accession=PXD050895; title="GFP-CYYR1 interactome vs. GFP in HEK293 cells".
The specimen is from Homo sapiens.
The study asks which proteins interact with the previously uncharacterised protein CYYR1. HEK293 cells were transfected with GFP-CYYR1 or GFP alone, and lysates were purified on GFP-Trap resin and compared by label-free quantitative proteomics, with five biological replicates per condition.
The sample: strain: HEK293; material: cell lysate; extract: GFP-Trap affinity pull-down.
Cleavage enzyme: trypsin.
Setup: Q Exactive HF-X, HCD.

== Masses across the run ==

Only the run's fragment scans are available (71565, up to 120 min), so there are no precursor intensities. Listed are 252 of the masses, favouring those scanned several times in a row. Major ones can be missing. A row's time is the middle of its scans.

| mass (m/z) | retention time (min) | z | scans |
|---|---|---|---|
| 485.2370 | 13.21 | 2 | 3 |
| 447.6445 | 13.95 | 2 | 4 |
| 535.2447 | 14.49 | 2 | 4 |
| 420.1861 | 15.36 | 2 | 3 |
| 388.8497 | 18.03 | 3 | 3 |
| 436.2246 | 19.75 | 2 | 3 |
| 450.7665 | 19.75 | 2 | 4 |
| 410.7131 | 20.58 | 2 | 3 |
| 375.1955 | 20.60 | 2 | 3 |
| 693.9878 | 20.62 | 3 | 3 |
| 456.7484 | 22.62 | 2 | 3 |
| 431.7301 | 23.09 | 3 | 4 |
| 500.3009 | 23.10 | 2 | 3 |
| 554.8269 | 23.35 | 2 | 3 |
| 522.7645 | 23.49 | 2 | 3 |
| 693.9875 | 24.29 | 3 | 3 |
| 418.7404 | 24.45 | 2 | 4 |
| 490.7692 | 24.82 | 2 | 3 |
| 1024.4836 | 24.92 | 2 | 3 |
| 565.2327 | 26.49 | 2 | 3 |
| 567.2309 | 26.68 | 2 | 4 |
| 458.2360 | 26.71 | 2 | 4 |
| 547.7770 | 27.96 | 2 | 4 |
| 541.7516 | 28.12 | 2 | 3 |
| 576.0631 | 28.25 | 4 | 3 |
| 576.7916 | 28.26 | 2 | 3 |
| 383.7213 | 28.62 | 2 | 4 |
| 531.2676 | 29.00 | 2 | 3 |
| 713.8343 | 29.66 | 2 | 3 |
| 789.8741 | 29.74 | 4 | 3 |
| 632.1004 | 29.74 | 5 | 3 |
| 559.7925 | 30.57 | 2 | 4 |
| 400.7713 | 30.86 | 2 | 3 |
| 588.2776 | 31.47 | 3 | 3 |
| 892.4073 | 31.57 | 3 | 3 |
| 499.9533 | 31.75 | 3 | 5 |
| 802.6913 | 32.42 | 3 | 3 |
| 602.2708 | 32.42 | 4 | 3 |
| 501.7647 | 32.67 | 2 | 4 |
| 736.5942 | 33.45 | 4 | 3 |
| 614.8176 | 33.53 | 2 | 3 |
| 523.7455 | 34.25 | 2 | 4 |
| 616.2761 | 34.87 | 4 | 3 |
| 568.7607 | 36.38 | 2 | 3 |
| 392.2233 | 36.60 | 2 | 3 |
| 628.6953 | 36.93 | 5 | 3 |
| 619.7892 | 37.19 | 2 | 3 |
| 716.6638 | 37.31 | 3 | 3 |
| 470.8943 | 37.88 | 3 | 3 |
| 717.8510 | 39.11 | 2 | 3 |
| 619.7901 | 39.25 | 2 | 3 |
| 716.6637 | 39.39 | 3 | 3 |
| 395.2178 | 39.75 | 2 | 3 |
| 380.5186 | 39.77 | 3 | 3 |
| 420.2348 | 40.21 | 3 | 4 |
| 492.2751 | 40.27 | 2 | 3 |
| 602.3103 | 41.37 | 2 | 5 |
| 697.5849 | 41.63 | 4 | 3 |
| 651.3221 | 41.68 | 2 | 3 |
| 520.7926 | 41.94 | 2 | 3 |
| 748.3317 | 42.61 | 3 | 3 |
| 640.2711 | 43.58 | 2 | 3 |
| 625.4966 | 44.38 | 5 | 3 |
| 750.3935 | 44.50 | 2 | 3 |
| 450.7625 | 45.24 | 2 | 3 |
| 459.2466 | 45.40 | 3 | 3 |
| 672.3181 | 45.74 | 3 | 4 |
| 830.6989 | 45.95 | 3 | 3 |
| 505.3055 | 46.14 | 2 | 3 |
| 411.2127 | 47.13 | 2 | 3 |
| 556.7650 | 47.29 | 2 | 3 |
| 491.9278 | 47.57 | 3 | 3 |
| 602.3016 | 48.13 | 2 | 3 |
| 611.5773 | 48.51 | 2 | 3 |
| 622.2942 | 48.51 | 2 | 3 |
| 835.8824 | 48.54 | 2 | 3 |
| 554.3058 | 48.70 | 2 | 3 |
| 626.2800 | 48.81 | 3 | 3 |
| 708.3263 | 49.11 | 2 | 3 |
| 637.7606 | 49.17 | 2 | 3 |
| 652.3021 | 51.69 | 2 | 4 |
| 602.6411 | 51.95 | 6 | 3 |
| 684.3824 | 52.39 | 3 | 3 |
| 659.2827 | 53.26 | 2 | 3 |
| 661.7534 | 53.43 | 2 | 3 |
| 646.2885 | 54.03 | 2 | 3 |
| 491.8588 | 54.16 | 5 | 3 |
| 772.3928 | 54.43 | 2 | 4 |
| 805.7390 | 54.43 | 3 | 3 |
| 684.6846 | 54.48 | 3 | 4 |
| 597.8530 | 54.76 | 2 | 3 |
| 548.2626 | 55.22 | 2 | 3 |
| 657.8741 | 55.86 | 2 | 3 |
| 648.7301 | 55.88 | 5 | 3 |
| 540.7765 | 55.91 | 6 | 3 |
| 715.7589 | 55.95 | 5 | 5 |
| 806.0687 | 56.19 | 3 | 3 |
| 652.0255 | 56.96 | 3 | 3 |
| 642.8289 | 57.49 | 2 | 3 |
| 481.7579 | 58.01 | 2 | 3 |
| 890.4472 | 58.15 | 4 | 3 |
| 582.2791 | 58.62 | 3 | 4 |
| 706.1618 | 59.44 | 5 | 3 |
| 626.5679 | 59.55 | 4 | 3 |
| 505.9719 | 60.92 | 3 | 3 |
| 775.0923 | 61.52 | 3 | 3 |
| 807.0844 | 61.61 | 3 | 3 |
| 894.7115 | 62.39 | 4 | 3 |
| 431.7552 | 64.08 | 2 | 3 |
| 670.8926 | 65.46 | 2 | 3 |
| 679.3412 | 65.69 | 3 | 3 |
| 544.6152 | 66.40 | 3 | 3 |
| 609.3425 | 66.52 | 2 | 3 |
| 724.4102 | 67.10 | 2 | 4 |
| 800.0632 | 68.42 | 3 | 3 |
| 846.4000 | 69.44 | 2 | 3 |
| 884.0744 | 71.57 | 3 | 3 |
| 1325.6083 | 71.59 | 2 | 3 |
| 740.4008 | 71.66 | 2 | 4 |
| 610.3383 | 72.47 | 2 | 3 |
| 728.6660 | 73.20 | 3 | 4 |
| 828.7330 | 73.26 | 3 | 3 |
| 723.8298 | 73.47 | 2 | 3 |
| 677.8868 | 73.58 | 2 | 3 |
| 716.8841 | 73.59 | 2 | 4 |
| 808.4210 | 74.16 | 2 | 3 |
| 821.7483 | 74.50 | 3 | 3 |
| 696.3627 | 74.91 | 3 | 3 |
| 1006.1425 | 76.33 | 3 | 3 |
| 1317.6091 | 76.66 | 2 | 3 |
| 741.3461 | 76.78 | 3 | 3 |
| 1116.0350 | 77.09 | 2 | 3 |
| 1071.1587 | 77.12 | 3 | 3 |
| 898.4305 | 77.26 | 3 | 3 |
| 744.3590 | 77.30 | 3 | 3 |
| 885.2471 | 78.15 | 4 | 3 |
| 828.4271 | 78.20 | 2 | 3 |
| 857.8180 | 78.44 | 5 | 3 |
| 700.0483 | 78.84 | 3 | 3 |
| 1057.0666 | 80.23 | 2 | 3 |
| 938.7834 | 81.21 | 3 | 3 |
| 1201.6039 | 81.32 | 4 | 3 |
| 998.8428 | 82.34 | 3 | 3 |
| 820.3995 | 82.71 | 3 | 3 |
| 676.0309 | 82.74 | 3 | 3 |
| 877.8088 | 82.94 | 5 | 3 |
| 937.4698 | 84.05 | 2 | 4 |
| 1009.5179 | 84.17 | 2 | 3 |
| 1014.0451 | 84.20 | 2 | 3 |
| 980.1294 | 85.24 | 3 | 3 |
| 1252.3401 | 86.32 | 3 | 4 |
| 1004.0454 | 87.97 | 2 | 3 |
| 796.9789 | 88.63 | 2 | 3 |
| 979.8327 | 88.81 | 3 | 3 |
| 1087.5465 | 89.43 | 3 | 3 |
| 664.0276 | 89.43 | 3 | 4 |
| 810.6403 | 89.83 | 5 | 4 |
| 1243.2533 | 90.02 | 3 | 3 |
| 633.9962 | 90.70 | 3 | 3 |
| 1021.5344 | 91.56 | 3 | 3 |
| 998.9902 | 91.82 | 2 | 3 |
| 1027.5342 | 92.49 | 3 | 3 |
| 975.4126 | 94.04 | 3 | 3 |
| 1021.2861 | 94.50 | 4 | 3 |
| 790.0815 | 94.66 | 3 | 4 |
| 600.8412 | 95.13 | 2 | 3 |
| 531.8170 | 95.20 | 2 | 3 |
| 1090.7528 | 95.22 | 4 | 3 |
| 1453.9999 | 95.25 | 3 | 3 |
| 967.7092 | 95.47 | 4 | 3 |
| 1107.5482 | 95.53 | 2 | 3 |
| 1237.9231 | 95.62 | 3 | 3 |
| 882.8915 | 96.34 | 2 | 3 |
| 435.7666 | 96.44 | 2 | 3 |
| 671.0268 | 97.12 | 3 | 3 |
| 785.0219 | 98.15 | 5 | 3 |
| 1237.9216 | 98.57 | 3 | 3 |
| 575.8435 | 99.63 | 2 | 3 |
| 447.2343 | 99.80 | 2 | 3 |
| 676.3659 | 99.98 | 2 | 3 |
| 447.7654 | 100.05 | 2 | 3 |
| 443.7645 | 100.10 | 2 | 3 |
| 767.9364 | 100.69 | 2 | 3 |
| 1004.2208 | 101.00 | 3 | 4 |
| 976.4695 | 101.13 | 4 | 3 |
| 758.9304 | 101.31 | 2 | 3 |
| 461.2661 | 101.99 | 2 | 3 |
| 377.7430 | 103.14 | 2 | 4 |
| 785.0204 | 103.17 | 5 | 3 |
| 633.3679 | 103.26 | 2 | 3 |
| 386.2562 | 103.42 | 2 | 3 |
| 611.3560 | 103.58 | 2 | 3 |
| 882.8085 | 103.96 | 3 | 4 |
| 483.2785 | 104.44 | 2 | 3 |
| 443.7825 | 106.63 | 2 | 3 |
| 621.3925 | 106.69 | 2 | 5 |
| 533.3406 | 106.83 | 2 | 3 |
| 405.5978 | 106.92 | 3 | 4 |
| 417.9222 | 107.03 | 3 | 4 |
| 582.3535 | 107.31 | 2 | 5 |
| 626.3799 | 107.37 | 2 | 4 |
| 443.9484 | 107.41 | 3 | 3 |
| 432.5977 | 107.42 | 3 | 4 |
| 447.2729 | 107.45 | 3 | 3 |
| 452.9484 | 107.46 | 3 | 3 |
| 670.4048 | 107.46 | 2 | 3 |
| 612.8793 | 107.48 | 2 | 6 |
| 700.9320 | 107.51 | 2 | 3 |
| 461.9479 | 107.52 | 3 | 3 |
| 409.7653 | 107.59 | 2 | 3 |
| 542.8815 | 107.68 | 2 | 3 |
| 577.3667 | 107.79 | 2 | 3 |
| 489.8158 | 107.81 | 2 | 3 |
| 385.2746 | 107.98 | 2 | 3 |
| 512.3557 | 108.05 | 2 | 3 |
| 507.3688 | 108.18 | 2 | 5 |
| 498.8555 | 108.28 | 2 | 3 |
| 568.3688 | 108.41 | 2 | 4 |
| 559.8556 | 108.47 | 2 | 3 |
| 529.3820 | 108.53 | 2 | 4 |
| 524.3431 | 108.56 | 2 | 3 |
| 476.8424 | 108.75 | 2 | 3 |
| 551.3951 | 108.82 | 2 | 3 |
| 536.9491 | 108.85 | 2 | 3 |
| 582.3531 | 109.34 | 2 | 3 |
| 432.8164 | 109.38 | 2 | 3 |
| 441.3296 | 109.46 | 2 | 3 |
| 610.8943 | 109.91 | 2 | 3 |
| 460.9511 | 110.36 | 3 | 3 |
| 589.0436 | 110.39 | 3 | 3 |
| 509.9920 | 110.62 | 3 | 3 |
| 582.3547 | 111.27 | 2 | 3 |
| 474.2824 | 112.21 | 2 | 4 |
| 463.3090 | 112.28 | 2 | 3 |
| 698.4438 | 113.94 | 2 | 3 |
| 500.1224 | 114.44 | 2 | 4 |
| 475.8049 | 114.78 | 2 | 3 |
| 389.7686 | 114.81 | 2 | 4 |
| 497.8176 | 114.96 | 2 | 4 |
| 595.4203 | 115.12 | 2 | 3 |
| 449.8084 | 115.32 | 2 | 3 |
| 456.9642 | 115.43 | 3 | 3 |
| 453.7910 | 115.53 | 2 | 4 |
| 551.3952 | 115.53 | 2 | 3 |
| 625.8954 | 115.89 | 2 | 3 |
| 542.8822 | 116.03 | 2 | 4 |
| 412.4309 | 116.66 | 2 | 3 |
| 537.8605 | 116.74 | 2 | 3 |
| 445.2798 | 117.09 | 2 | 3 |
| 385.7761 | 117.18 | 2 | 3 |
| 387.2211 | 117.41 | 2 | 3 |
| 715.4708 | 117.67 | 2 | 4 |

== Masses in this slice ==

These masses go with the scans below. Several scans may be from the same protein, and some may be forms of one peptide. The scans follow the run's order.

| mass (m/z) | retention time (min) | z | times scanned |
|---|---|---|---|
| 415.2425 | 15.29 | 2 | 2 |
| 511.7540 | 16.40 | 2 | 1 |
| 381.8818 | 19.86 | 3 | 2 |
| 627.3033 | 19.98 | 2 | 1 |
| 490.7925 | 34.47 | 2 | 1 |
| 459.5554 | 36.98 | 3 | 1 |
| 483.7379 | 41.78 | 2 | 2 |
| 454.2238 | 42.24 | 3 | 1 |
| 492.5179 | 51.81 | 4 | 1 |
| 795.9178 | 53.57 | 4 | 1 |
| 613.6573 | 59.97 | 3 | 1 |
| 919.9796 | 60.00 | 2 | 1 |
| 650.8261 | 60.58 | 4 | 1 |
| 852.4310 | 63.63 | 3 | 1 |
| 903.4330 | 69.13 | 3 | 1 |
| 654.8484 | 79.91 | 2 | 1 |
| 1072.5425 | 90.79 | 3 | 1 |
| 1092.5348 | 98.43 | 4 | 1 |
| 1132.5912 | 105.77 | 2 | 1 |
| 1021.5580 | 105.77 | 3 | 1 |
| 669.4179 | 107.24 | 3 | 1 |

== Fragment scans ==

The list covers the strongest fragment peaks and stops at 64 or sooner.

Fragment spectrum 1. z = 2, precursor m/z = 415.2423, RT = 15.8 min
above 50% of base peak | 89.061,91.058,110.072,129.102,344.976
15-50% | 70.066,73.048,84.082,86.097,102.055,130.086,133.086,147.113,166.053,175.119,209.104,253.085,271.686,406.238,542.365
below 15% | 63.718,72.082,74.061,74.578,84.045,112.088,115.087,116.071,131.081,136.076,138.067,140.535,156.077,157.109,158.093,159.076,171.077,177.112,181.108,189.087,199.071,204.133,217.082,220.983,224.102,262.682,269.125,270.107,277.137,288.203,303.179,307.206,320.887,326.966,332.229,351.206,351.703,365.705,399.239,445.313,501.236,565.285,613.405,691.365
Candidate sequences:
#1 ESAPLKGK (99%)
What each peak is: Imm-P 70.07 | Imm-E-H2O 84.05 | Imm-K-NH3 84.08 | Imm-L/I 86.10 | a1 102.06 | y1-H2O 129.10 | y1-NH3 130.09 | y1 147.11 | a2 189.09 | b2-H2O 199.07 | y2 204.13 | b2 217.08 | b3-H2O 270.11 | y5 2+ 271.69 | y6 2+ 307.21 | y3 332.23 | precursor-H2O 2+ 406.24 | y4 445.31 | y5 542.37 | y6 613.41

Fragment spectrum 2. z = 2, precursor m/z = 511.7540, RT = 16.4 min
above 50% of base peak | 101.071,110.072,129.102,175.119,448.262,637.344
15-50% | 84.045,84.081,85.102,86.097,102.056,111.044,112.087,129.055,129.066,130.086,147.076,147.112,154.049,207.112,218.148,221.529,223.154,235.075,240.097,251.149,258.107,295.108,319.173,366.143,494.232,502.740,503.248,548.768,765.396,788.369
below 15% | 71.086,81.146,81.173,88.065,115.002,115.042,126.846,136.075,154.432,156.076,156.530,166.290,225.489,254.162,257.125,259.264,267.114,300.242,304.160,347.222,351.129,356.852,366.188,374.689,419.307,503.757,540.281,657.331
Candidate sequences:
#1 EQQPHVER (95%)
What each peak is: Imm-E-H2O 84.05 | Imm-Q 101.07 | a1 102.06 | Imm-H 110.07 | Imm-R-NH3 112.09 | y1 175.12 | b2-H2O 240.10 | b2 258.11 | y2 304.16 | y5 2+ 319.17 | y6-NH3 2+ 374.69 | y4 540.28 | y5 637.34 | y6 765.40

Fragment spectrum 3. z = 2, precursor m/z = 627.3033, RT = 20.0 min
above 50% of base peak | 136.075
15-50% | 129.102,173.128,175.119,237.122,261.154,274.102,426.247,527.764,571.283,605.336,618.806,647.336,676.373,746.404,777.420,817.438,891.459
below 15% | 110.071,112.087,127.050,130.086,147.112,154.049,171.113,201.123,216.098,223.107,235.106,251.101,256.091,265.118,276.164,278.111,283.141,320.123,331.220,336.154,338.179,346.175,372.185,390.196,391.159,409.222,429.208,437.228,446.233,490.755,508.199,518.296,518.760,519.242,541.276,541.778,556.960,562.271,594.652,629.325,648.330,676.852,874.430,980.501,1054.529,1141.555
Candidate sequences:
#1 GDTYAVEKEGGK (99%)
What each peak is: y1-H2O 129.10 | y1-NH3 130.09 | Imm-Y 136.08 | y1 147.11 | internal AV 171.11 | internal YA 235.11 | internal TY-CO 237.12 | b3-H2O 256.09 | y3 261.15 | internal TY 265.12 | b3 274.10 | internal TYA 336.15 | y4-H2O 372.19 | y4 390.20 | y8 2+ 409.22 | y9 2+ 490.76 | b5 508.20 | y5 518.30 | y10 2+ 541.28 | y6-H2O 629.33 | y6 647.34 | y7 746.40 | y8 817.44 | y9 980.50
Probably co-isolated: LSYNTASNKTR/2 at m/z 627.82, with y1 175.12 | b2 201.12 | y2 276.16 | y5 605.34 | y6 676.37 | y7 777.42 | y8 891.46 | y9 1054.53 | y10 1141.56

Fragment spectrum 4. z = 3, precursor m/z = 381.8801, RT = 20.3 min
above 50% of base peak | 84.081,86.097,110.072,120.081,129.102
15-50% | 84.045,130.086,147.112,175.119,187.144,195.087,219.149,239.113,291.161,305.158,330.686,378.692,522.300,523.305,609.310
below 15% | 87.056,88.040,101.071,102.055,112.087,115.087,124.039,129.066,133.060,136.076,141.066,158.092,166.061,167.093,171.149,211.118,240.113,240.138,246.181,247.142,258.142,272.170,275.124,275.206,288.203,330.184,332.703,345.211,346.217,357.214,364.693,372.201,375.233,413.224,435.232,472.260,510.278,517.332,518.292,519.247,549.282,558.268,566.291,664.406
Candidate sequences:
#1 VRESHFLQK (99%)
What each peak is: Imm-E-H2O 84.05 | Imm-K-NH3 84.08 | Imm-L/I 86.10 | Imm-Q 101.07 | Imm-E 102.06 | Imm-H 110.07 | Imm-R-NH3 112.09 | b2-NH3 2+ 120.08 | y1-H2O 129.10 | y1-NH3 130.09 | y1 147.11 | y2-NH3 258.14 | b5 2+ 305.16 | b6 2+ 378.69 | b7 2+ 435.23 | y4-NH3 518.29 | b5 609.31

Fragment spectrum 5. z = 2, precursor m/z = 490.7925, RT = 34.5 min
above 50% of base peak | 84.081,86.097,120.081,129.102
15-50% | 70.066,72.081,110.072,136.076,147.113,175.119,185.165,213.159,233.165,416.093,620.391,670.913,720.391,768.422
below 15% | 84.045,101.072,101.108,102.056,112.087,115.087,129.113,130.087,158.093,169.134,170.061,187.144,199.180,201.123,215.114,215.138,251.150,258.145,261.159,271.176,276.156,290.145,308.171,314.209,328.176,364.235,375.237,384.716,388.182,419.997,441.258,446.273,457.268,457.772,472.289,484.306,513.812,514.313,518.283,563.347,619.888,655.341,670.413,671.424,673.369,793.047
Candidate sequences:
#1 VLLHLEEK (99%)
What each peak is: Imm-V 72.08 | Imm-E-H2O 84.05 | Imm-K-NH3 84.08 | Imm-L/I 86.10 | Imm-K 101.11 | Imm-E 102.06 | Imm-H 110.07 | y1-H2O 129.10 | y1-NH3 130.09 | y1 147.11 | a2 185.17 | b2 213.16 | y2-H2O 258.15 | y2 276.16 | y5 2+ 328.18 | internal LLH 364.24 | y6 2+ 384.72 | y7 2+ 441.26 | y4 518.28 | y5 655.34 | y6 768.42

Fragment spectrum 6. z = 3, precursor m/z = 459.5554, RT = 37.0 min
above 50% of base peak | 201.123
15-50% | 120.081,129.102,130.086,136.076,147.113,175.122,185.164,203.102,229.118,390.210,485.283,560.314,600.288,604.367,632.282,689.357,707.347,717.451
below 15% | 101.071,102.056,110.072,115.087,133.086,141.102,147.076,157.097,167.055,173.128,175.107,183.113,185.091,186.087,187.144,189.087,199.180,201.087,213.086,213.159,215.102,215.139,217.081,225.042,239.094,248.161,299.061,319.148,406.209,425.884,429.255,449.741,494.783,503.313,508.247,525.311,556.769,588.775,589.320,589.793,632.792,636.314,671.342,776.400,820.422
Candidate sequences:
#1 ISSYDDRFM[+15.9949]VK (90%)
What each peak is: Imm-F 120.08 | y1-H2O 129.10 | y1-NH3 130.09 | Imm-Y 136.08 | y1 147.11 | a2 173.13 | b2-H2O 183.11 | b2 201.12 | y6 2+ 406.21 | y9-CH4SO 2+ 556.77 | y9 2+ 588.78 | y10-CH4SO 2+ 600.29 | y10 2+ 632.28

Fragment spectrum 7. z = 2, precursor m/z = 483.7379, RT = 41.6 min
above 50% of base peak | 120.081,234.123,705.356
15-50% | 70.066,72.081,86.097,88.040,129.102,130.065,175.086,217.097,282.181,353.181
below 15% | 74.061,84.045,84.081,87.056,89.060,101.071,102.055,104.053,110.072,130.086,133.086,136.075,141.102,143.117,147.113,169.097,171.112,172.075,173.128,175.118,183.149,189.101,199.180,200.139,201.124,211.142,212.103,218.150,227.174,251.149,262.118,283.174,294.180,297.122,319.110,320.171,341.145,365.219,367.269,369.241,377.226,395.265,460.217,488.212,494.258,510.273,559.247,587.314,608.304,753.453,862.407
Candidate sequences:
#1 NFPNEFAK (99%)
What each peak is: Imm-P 70.07 | Imm-E-H2O 84.05 | Imm-K-NH3 84.08 | a1 87.06 | Imm-E 102.06 | Imm-F 120.08 | y1-H2O 129.10 | y1-NH3 130.09 | y1 147.11 | y2-H2O 200.14 | y2-NH3 201.12 | internal PN 212.10 | y2 218.15 | a2 234.12 | b2 262.12 | internal PNE 341.15 | y6 2+ 353.18 | y3 365.22 | internal FPNE 488.21 | y4 494.26 | internal PNEFA 559.25 | y5 608.30 | y6 705.36

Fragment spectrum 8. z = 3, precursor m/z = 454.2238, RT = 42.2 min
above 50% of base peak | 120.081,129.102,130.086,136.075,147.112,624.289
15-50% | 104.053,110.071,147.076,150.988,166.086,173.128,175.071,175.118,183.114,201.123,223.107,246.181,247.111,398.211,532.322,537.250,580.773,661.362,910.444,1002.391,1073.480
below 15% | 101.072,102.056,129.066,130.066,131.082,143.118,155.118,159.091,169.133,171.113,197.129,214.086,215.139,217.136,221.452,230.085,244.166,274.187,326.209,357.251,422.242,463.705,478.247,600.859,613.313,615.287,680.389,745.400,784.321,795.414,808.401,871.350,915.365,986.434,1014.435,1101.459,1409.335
Relative to scan 6, the neutral mass is about 15.99 Da lighter. Recurring here: scan 6's b2 and y1. Shifted by that mass, divided by the ion's charge: that scan's y6 2+ to 398.21, y9 2+ to 580.77, y10 2+ to 624.29.
Candidate sequences:
#1 ISSYDDRFMVK (99%)
What each peak is: Imm-M 104.05 | Imm-F 120.08 | y1-H2O 129.10 | y1-NH3 130.09 | Imm-Y 136.08 | internal SS-CO 147.08 | y1 147.11 | a2 173.13 | internal SS 175.07 | b2-H2O 183.11 | b2 201.12 | y2 246.18 | y6 2+ 398.21 | y9 2+ 580.77 | y10-H2O 2+ 615.29 | y10 2+ 624.29 | y5 680.39 | y6 795.41 | y7 910.44

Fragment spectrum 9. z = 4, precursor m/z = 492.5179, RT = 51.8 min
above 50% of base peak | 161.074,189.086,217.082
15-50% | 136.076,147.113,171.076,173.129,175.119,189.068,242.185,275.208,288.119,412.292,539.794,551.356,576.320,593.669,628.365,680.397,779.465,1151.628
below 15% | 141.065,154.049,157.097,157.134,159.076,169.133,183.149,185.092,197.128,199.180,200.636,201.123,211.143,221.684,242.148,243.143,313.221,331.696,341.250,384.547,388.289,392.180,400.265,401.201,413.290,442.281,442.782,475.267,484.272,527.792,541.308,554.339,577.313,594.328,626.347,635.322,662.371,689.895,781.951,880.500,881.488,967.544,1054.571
Candidate sequences:
#1 GMSEALKVPSSTVEYLKK (99%)
What each peak is: Imm-Y 136.08 | y1 147.11 | internal PS-CO 157.10 | a2 161.07 | internal VP-CO 169.13 | internal ST-H2O 171.08 | internal TV-CO 173.13 | internal PS 185.09 | b2 189.07 | internal ST 189.09 | internal VP 197.13 | internal TV 201.12 | internal SE 217.08 | internal LK 242.19 | y2 275.21 | internal SEA 288.12 | internal ALK 313.22 | y5-H2O 2+ 331.70 | y10 3+ 384.55 | y3 388.29 | internal VEY 392.18 | internal SEAL 401.20 | internal ALKV 412.29 | y8-H2O 2+ 475.27 | y8 2+ 484.27 | y9 2+ 527.79 | y4 551.36 | y10 2+ 576.32 | y16 3+ 593.67 | b13-H2O 2+ 635.32 | y5 680.40 | y12 2+ 689.90 | y6 779.47 | y14 2+ 781.95 | y7 880.50 | y16-NH3 2+ 881.49 | y8 967.54 | y9 1054.57 | y10 1151.63

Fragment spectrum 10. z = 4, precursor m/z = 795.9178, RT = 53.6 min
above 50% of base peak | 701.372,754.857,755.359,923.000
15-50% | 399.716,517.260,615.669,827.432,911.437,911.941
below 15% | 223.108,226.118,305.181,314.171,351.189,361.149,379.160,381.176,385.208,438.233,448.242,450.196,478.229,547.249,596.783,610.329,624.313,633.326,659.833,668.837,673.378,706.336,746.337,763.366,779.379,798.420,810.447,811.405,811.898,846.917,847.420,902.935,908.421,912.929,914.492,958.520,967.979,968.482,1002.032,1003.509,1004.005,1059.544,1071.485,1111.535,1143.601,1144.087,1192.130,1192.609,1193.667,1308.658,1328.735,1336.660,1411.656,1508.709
Candidate sequences:
#1 TARPFGAPPPADSAPQQNGQPLRPLVPDASK (90%)
What each peak is: internal GAP 226.12 | y3 305.18 | b7 2+ 351.19 | internal PPAD 381.18 | b8 2+ 399.72 | b9 2+ 448.24 | internal PPPAD 478.23 | y5 517.26 | y17 3+ 615.67 | b13-H2O 2+ 624.31 | b14-H2O 2+ 659.83 | b14 2+ 668.84 | a7 673.38 | b7 701.37 | b8 798.42 | y15 2+ 810.45 | y24 3+ 827.43 | y17-NH3 2+ 914.49 | y17 2+ 923.00 | y18 2+ 958.52 | y19 2+ 1002.03 | y20 2+ 1059.54 | y22 2+ 1143.60 | y23 2+ 1192.13 | a14 1308.66 | b14 1336.66
Probably co-isolated: YSQAIEALPPDKYGQNESFAR/3 at m/z 795.39, with b3 379.16 | b4 450.20 | b7 763.37 | y8 908.42 | y9 1071.49 | y12 1411.66 | y13 1508.71

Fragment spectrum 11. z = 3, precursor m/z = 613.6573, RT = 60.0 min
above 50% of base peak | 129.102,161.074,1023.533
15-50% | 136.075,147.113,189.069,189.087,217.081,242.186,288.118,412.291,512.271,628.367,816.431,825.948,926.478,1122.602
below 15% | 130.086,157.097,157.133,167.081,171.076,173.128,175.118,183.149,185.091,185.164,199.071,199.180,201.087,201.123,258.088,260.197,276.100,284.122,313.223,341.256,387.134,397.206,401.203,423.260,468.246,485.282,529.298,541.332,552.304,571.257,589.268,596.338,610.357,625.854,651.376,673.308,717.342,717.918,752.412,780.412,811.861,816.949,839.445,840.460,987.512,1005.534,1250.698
Compared with scan 9, the neutral mass is about 128.09 Da lighter. The peaks in common include that scan's b2 and y1. Moved by the same mass: that scan's y3 to 260.20 (y2 here), y4 to 423.26 (y3 here), y5 to 552.30 (y4 here), y6 to 651.38 (y5 here), y7 to 752.41 (y6 here).
Candidate sequences:
#1 GMSEALKVPSSTVEYLK (99%)
What each peak is: y1-H2O 129.10 | y1-NH3 130.09 | Imm-Y 136.08 | y1 147.11 | internal PS-CO 157.10 | a2 161.07 | internal PS-H2O 167.08 | internal ST-H2O 171.08 | internal TV-CO 173.13 | internal PS 185.09 | b2 189.07 | internal ST 189.09 | internal SE-H2O 199.07 | internal EA 201.09 | internal TV 201.12 | internal SE 217.08 | y2-H2O 242.19 | b3-H2O 258.09 | y2 260.20 | b3 276.10 | internal SEA 288.12 | internal ALK 313.22 | internal LKV 341.26 | b4-H2O 387.13 | internal SEAL 401.20 | internal ALKV 412.29 | y3 423.26 | y9 2+ 512.27 | y4 552.30 | b6-H2O 571.26 | b6 589.27 | y11 2+ 625.85 | y5 651.38 | y13 2+ 717.92 | y6 752.41 | b8 816.43 | y15-H2O 2+ 816.95 | y15 2+ 825.95 | y7 839.45 | y8 926.48 | y9-H2O 1005.53 | y9 1023.53 | y10 1122.60 | y11 1250.70

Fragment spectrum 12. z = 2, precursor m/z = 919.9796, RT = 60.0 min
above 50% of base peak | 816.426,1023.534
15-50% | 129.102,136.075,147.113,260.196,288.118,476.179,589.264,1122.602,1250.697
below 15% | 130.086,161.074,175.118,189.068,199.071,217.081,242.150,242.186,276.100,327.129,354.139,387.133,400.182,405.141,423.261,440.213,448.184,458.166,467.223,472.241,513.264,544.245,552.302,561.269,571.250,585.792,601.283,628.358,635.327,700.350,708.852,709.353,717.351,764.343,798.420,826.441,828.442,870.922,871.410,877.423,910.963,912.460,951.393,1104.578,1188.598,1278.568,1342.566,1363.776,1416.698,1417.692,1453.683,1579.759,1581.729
The same neutral mass as scan 11, in a different charge state and at about the same time. The peaks in common include scan 11's b8, y1, y2, y3, y4, y9, y10 and y11.
Candidate sequences:
#1 GMSEALKVPSSTVEYLK (99%)
What each peak is: y1-H2O 129.10 | y1-NH3 130.09 | Imm-Y 136.08 | y1 147.11 | a2 161.07 | b2 189.07 | internal SE-H2O 199.07 | internal SE 217.08 | y2-H2O 242.19 | y2 260.20 | b3 276.10 | internal SEA 288.12 | b4-H2O 387.13 | b4 405.14 | y3 423.26 | a5 448.18 | b5-H2O 458.17 | internal PSSTV 472.24 | b5 476.18 | y4 552.30 | a6 561.27 | b6-H2O 571.25 | b12-H2O 2+ 585.79 | b6 589.26 | internal PSSTVE 601.28 | b13-H2O 2+ 635.33 | b14 2+ 708.85 | b14 2+ M+1 709.35 | b7 717.35 | b8-H2O 798.42 | b8 816.43 | precursor-H2O 2+ 910.96 | y9 1023.53 | y10-H2O 1104.58 | y10 1122.60 | b12 1188.60 | y11 1250.70 | y12 1363.78 | b14 1416.70 | b14 M+1 1417.69 | b15 1579.76

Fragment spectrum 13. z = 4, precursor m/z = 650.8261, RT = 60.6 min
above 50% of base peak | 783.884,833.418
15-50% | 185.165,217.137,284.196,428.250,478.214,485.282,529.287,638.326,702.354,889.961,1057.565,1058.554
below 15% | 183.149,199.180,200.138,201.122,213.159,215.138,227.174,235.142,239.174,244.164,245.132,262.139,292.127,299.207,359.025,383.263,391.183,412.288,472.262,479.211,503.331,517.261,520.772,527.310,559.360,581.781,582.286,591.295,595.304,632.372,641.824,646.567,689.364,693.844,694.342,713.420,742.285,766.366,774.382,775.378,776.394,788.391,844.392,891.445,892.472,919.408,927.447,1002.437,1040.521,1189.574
Candidate sequences:
#1 EAIHALSSSEDGGHIFCTLESLKR (60%)
What each peak is: y3-NH3 2+ 200.14 | y4 503.33 | y5 632.37 | precursor-NH3 4+ 646.57 | y14 2+ 788.39 | b18-H2O 2+ 919.41

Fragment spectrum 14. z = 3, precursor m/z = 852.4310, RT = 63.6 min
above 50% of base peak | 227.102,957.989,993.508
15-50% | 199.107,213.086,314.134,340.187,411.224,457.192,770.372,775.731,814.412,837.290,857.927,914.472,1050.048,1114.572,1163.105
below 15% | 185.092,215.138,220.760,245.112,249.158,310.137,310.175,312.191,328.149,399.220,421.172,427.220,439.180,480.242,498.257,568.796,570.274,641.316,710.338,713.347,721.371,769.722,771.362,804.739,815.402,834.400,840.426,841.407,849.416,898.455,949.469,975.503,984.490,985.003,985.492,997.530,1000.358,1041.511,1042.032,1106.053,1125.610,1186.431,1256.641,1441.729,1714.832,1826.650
Candidate sequences:
#1 [+42.0106]-TSPEIASLSWGQMKVKGSNTTYK (99%)
What each peak is: internal SP 185.09 | internal PE-CO 199.11 | b2-H2O 213.09 | internal PE 227.10 | b3-H2O 310.14 | y2 310.18 | internal SPE 314.13 | b3 328.15 | internal PEI 340.19 | y3 411.22 | internal SPEI 427.22 | b4-H2O 439.18 | b4 457.19 | internal PEIAS 498.26 | b5 570.27 | b6 641.32 | b7-H2O 710.34 | y6 713.35 | y13 2+ 721.37 | y7 770.37 | b14-NH3 2+ 771.36 | y21 3+ 775.73 | y22 3+ 804.74 | y14 2+ 814.41 | y15-NH3 2+ 849.42 | y15 2+ 857.93 | y8 898.46 | y16 2+ 914.47 | y17-NH3 2+ 949.47 | y17 2+ 957.99 | y18-H2O 2+ 984.49 | y18-NH3 2+ 985.00 | y18 2+ 993.51 | y9 997.53 | y19 2+ 1050.05 | y20-NH3 2+ 1106.05 | y20 2+ 1114.57 | y10 1125.61 | y21 2+ 1163.11 | y13 1441.73 | y15 1714.83

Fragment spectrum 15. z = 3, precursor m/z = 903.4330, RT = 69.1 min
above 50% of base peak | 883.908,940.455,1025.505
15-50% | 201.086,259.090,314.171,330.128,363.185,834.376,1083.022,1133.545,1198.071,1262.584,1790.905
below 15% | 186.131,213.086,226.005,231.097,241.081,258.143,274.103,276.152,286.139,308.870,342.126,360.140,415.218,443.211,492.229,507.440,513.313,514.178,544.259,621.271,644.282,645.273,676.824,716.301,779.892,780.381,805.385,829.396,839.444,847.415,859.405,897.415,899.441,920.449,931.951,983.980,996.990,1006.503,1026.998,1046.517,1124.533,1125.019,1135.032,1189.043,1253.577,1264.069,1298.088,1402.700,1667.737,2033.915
Candidate sequences:
#1 LAEETDGIIVSNDQFRDLAEESEK (99%)
What each peak is: internal AE 201.09 | internal ET-H2O 213.09 | internal ET 231.10 | internal EE-H2O 241.08 | y2-H2O 258.14 | internal EE 259.09 | internal TDG 274.10 | y2 276.15 | internal DGI 286.14 | b3 314.17 | internal AEE 330.13 | internal EET-H2O 342.13 | internal EET 360.14 | y3 363.19 | a4 415.22 | b4 443.21 | y4 492.23 | b5 544.26 | y5 621.27 | b7 716.30 | y7 805.39 | b8 829.40 | y14 2+ 834.38 | y15 2+ 883.91 | precursor-H2O 3+ 897.42 | y16-NH3 2+ 931.95 | y16 2+ 940.46 | y17 2+ 996.99 | y18 2+ 1025.51 | y19 2+ 1083.02 | y20-H2O 2+ 1124.53 | y20-NH3 2+ 1125.02 | y20 2+ 1133.55 | y21-H2O 2+ 1189.04 | y21 2+ 1198.07 | y22-H2O 2+ 1253.58 | y22 2+ 1262.58 | y23 2+ 1298.09 | y14 1667.74

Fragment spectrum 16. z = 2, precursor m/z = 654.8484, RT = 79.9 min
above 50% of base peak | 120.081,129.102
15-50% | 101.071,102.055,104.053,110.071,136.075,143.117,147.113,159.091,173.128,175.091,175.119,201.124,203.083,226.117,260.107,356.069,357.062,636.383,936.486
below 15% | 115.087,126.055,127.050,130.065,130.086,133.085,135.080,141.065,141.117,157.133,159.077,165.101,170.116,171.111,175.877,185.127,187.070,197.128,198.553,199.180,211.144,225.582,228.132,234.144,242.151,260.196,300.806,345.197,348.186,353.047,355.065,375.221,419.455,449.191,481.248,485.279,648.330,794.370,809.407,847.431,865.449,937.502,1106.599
Candidate sequences:
#1 VCGLATFEIDLK (99%)
What each peak is: Imm-E 102.06 | Imm-F 120.08 | y1-H2O 129.10 | y1-NH3 130.09 | y1 147.11 | a2 175.09 | b2 203.08 | b3 260.11 | y2 260.20 | y3 375.22 | y7 865.45 | y8 936.49 | y10 1106.60

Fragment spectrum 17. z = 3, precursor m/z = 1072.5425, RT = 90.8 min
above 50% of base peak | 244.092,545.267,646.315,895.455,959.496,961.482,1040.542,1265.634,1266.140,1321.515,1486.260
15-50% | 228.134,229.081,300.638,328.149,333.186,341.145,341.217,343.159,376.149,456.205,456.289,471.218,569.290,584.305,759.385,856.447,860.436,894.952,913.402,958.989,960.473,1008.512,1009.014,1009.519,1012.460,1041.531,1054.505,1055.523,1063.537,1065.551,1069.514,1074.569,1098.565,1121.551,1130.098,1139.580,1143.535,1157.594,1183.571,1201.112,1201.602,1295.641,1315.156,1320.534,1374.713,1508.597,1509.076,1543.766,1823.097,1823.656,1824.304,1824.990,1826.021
Candidate sequences:
#1 TRSNPENNVGLITLANDCEVLTTLTPDTGR via the M+1 peak (90%)
What each peak is: y3 333.19 | internal NPE 341.15 | b6 2+ 343.16 | y5 545.27 | y6 646.32 | y7 759.39 | y8 860.44 | b8 913.40 | y18 2+ 960.47 | y9 961.48 | y19-NH3 2+ 1008.51 | y19-NH3 2+ M+1 1009.01 | y19-NH3 2+ M+2 1009.52 | b19-H2O 2+ 1012.46 | b10 1069.51 | y10 1074.57 | y24 2+ 1265.63 | y24 2+ M+1 1266.14 | b12 1295.64

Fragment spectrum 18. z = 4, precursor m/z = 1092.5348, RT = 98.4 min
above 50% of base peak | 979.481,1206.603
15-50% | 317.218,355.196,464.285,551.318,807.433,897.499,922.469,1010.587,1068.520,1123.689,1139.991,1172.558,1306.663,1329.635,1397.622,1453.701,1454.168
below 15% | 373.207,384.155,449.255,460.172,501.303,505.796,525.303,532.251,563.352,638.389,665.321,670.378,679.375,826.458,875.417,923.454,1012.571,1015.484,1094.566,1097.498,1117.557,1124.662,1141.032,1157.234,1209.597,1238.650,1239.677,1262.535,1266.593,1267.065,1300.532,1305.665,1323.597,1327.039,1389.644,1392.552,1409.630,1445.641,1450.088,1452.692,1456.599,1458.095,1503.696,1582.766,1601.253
Candidate sequences:
#1 GYYEQTGVGPLPVVLFNGMPFEREQLDPDELETITM[+15.9949]HK via the M+1 peak (65%)
#2 GYYEQTGVGPLPVVLFN[+0.9840]GMPFEREQLDPDELETITM[+15.9949]HK (25%)
A deamidated peptide is hard to tell from a heavier isotope of the unmodified one.
What each peak is under the best match: b3 384.16 | y4 532.25 | y11 2+ 665.32 | y7 875.42 | y9 1117.56 | y19 2+ 1172.56 | y21 2+ 1266.59 | y22 2+ 1323.60 | y11 1329.64 | y24 2+ 1453.70 | y27 2+ 1601.25

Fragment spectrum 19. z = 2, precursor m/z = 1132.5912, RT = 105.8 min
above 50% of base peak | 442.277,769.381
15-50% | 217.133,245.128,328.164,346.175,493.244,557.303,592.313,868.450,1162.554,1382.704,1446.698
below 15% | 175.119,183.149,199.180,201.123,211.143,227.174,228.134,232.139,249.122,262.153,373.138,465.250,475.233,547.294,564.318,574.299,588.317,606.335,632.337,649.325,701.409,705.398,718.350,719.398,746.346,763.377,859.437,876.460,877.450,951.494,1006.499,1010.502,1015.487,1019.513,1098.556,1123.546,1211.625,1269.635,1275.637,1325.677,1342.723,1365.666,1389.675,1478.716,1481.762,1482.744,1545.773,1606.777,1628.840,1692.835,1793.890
Candidate sequences:
#1 LLPFTFVGNLFM[+15.9949]VPDDPLGR (99%)
What each peak is: y1 175.12 | internal LP-CO 183.15 | a2 199.18 | internal LP 211.14 | internal PF-CO 217.13 | b2 227.17 | internal NL 228.13 | y2 232.14 | internal PF 245.13 | internal FT 249.12 | internal PFT-H2O 328.16 | internal PFT 346.18 | y4 442.28 | internal PFTF 493.24 | y5 557.30 | internal PFTFV 592.31 | y7 769.38 | y8 868.45 | y9-CH4SO 951.49 | y18-H2O 2+ 1010.50 | y9 1015.49 | y18 2+ 1019.51 | y10-CH4SO 1098.56 | y10 1162.55 | y11 1275.64 | y12-CH4SO 1325.68 | y13-CH4SO 1382.70 | y12 1389.68 | y13 1446.70 | y14-CH4SO 1481.76 | y14 1545.77 | y15-CH4SO 1628.84 | y15 1692.84 | y16 1793.89

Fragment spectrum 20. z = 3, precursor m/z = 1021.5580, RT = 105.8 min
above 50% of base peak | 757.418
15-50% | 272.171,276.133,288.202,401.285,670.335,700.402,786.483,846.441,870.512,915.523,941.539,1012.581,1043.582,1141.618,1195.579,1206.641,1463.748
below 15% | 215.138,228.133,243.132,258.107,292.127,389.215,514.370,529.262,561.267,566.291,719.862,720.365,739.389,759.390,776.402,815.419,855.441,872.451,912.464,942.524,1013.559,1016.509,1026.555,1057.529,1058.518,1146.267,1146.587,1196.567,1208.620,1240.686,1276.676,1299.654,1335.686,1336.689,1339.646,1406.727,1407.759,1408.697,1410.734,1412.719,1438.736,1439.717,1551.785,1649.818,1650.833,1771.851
Candidate sequences:
#1 LVEQVPDRAMEAVLTGLVEAALGPEVLSR (90%)
What each peak is: b12 2+ 670.34 | y6 700.40 | b13 2+ 719.86 | b13 2+ M+1 720.37 | y7 757.42 | b14 2+ 776.40 | b16-H2O 2+ 846.44 | b16 2+ 855.44 | y8 870.51 | y9 941.54 | y10 1012.58 | y11 1141.62 | y12 1240.69 | b26-H2O 2+ 1335.69 | b12 1339.65 | a13 1410.73 | b13 1438.74
Probably co-isolated: FQLGDPTLNALEIWGAEYQESNALLLR/3 at m/z 1021.20, with b2 276.13 | y2 288.20 | b3 389.22 | y3 401.29 | y4 514.37 | b5 561.27 | y7 786.48 | b8 872.45 | y8 915.52 | y9 1043.58 | b10 1057.53 | y10 1206.64 | b12 1299.65 | y12 1406.73 | y13 1463.75 | y14 1649.82

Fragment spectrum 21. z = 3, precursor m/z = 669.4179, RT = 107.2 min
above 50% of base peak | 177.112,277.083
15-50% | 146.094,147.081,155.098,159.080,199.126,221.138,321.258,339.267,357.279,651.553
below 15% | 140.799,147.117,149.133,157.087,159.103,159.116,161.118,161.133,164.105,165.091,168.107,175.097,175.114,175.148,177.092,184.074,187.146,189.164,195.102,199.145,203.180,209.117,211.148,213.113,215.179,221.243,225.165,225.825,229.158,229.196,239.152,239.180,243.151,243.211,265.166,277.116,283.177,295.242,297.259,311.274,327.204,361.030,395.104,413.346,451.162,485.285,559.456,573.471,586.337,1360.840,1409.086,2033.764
Candidate sequences: unknown

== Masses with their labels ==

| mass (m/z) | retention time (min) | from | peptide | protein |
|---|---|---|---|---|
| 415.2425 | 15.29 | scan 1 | ESAPLKGK | KHNYN |
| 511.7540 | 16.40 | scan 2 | EQQPHVER | KHNYN |
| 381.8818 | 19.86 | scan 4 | VRESHFLQK | KHNYN |
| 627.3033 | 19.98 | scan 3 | GDTYAVEKEGGK | KHNYN |
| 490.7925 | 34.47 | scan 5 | VLLHLEEK | TELO2 |
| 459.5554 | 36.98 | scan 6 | ISSYDDRFM[+15.9949]VK | KHNYN |
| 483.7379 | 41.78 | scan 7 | NFPNEFAK | DENR |
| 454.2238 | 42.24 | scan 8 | ISSYDDRFMVK | KHNYN |
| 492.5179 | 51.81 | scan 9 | GMSEALKVPSSTVEYLKK | AAMDC |
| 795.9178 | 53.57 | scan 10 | TARPFGAPPPADSAPQQNGQPLRPLVPDASK | PDLIM7 |
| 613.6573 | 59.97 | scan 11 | GMSEALKVPSSTVEYLK | AAMDC |
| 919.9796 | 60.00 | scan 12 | GMSEALKVPSSTVEYLK | AAMDC |
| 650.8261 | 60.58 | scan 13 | EAIHALSSSEDGGHIFCTLESLKR (uncertain) | TELO2, if the peptide is right |
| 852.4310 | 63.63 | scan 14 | [+42.0106]-TSPEIASLSWGQMKVKGSNTTYK | AAMDC |
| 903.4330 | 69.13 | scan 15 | LAEETDGIIVSNDQFRDLAEESEK | KHNYN |
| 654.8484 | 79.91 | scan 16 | VCGLATFEIDLK | DENR |
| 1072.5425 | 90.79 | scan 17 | TRSNPENNVGLITLANDCEVLTTLTPDTGR via the M+1 peak | PSMD4 |
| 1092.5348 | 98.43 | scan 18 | GYYEQTGVGPLPVVLFNGMPFEREQLDPDELETITM[+15.9949]HK via the M+1 peak (uncertain) | UGGT1 |
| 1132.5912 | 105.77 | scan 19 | LLPFTFVGNLFM[+15.9949]VPDDPLGR | KHNYN |
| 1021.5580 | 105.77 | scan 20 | LVEQVPDRAMEAVLTGLVEAALGPEVLSR | TELO2 |
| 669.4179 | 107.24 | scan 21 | not assigned | - |

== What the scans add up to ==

- Scans 1, 2, 3, 4, 6, 8, 15 and 19: 7 peptides of Protein KHNYN (KHNYN, O15037). These scans cover residues 26-33, 250-261, 298-305, 492-500, 520-554 and 563-582 of its 678 residues.
- Scans 5 and 20: 2 peptides of Telomere length regulation protein TEL2 homolog (TELO2, Q9Y4R8). These scans cover residues 255-283 and 559-566 of its 837 residues. Scan 13 may belong here too.
- Scans 7 and 16: 2 peptides of Density-regulated protein (DENR, O43583). These scans cover residues 60-67 and 131-142 of its 198 residues.
- Scans 9, 11, 12 and 14: 3 peptides of Mth938 domain-containing protein (AAMDC, Q9H7C9). These scans cover residues 2-24 and 70-87 of its 122 residues.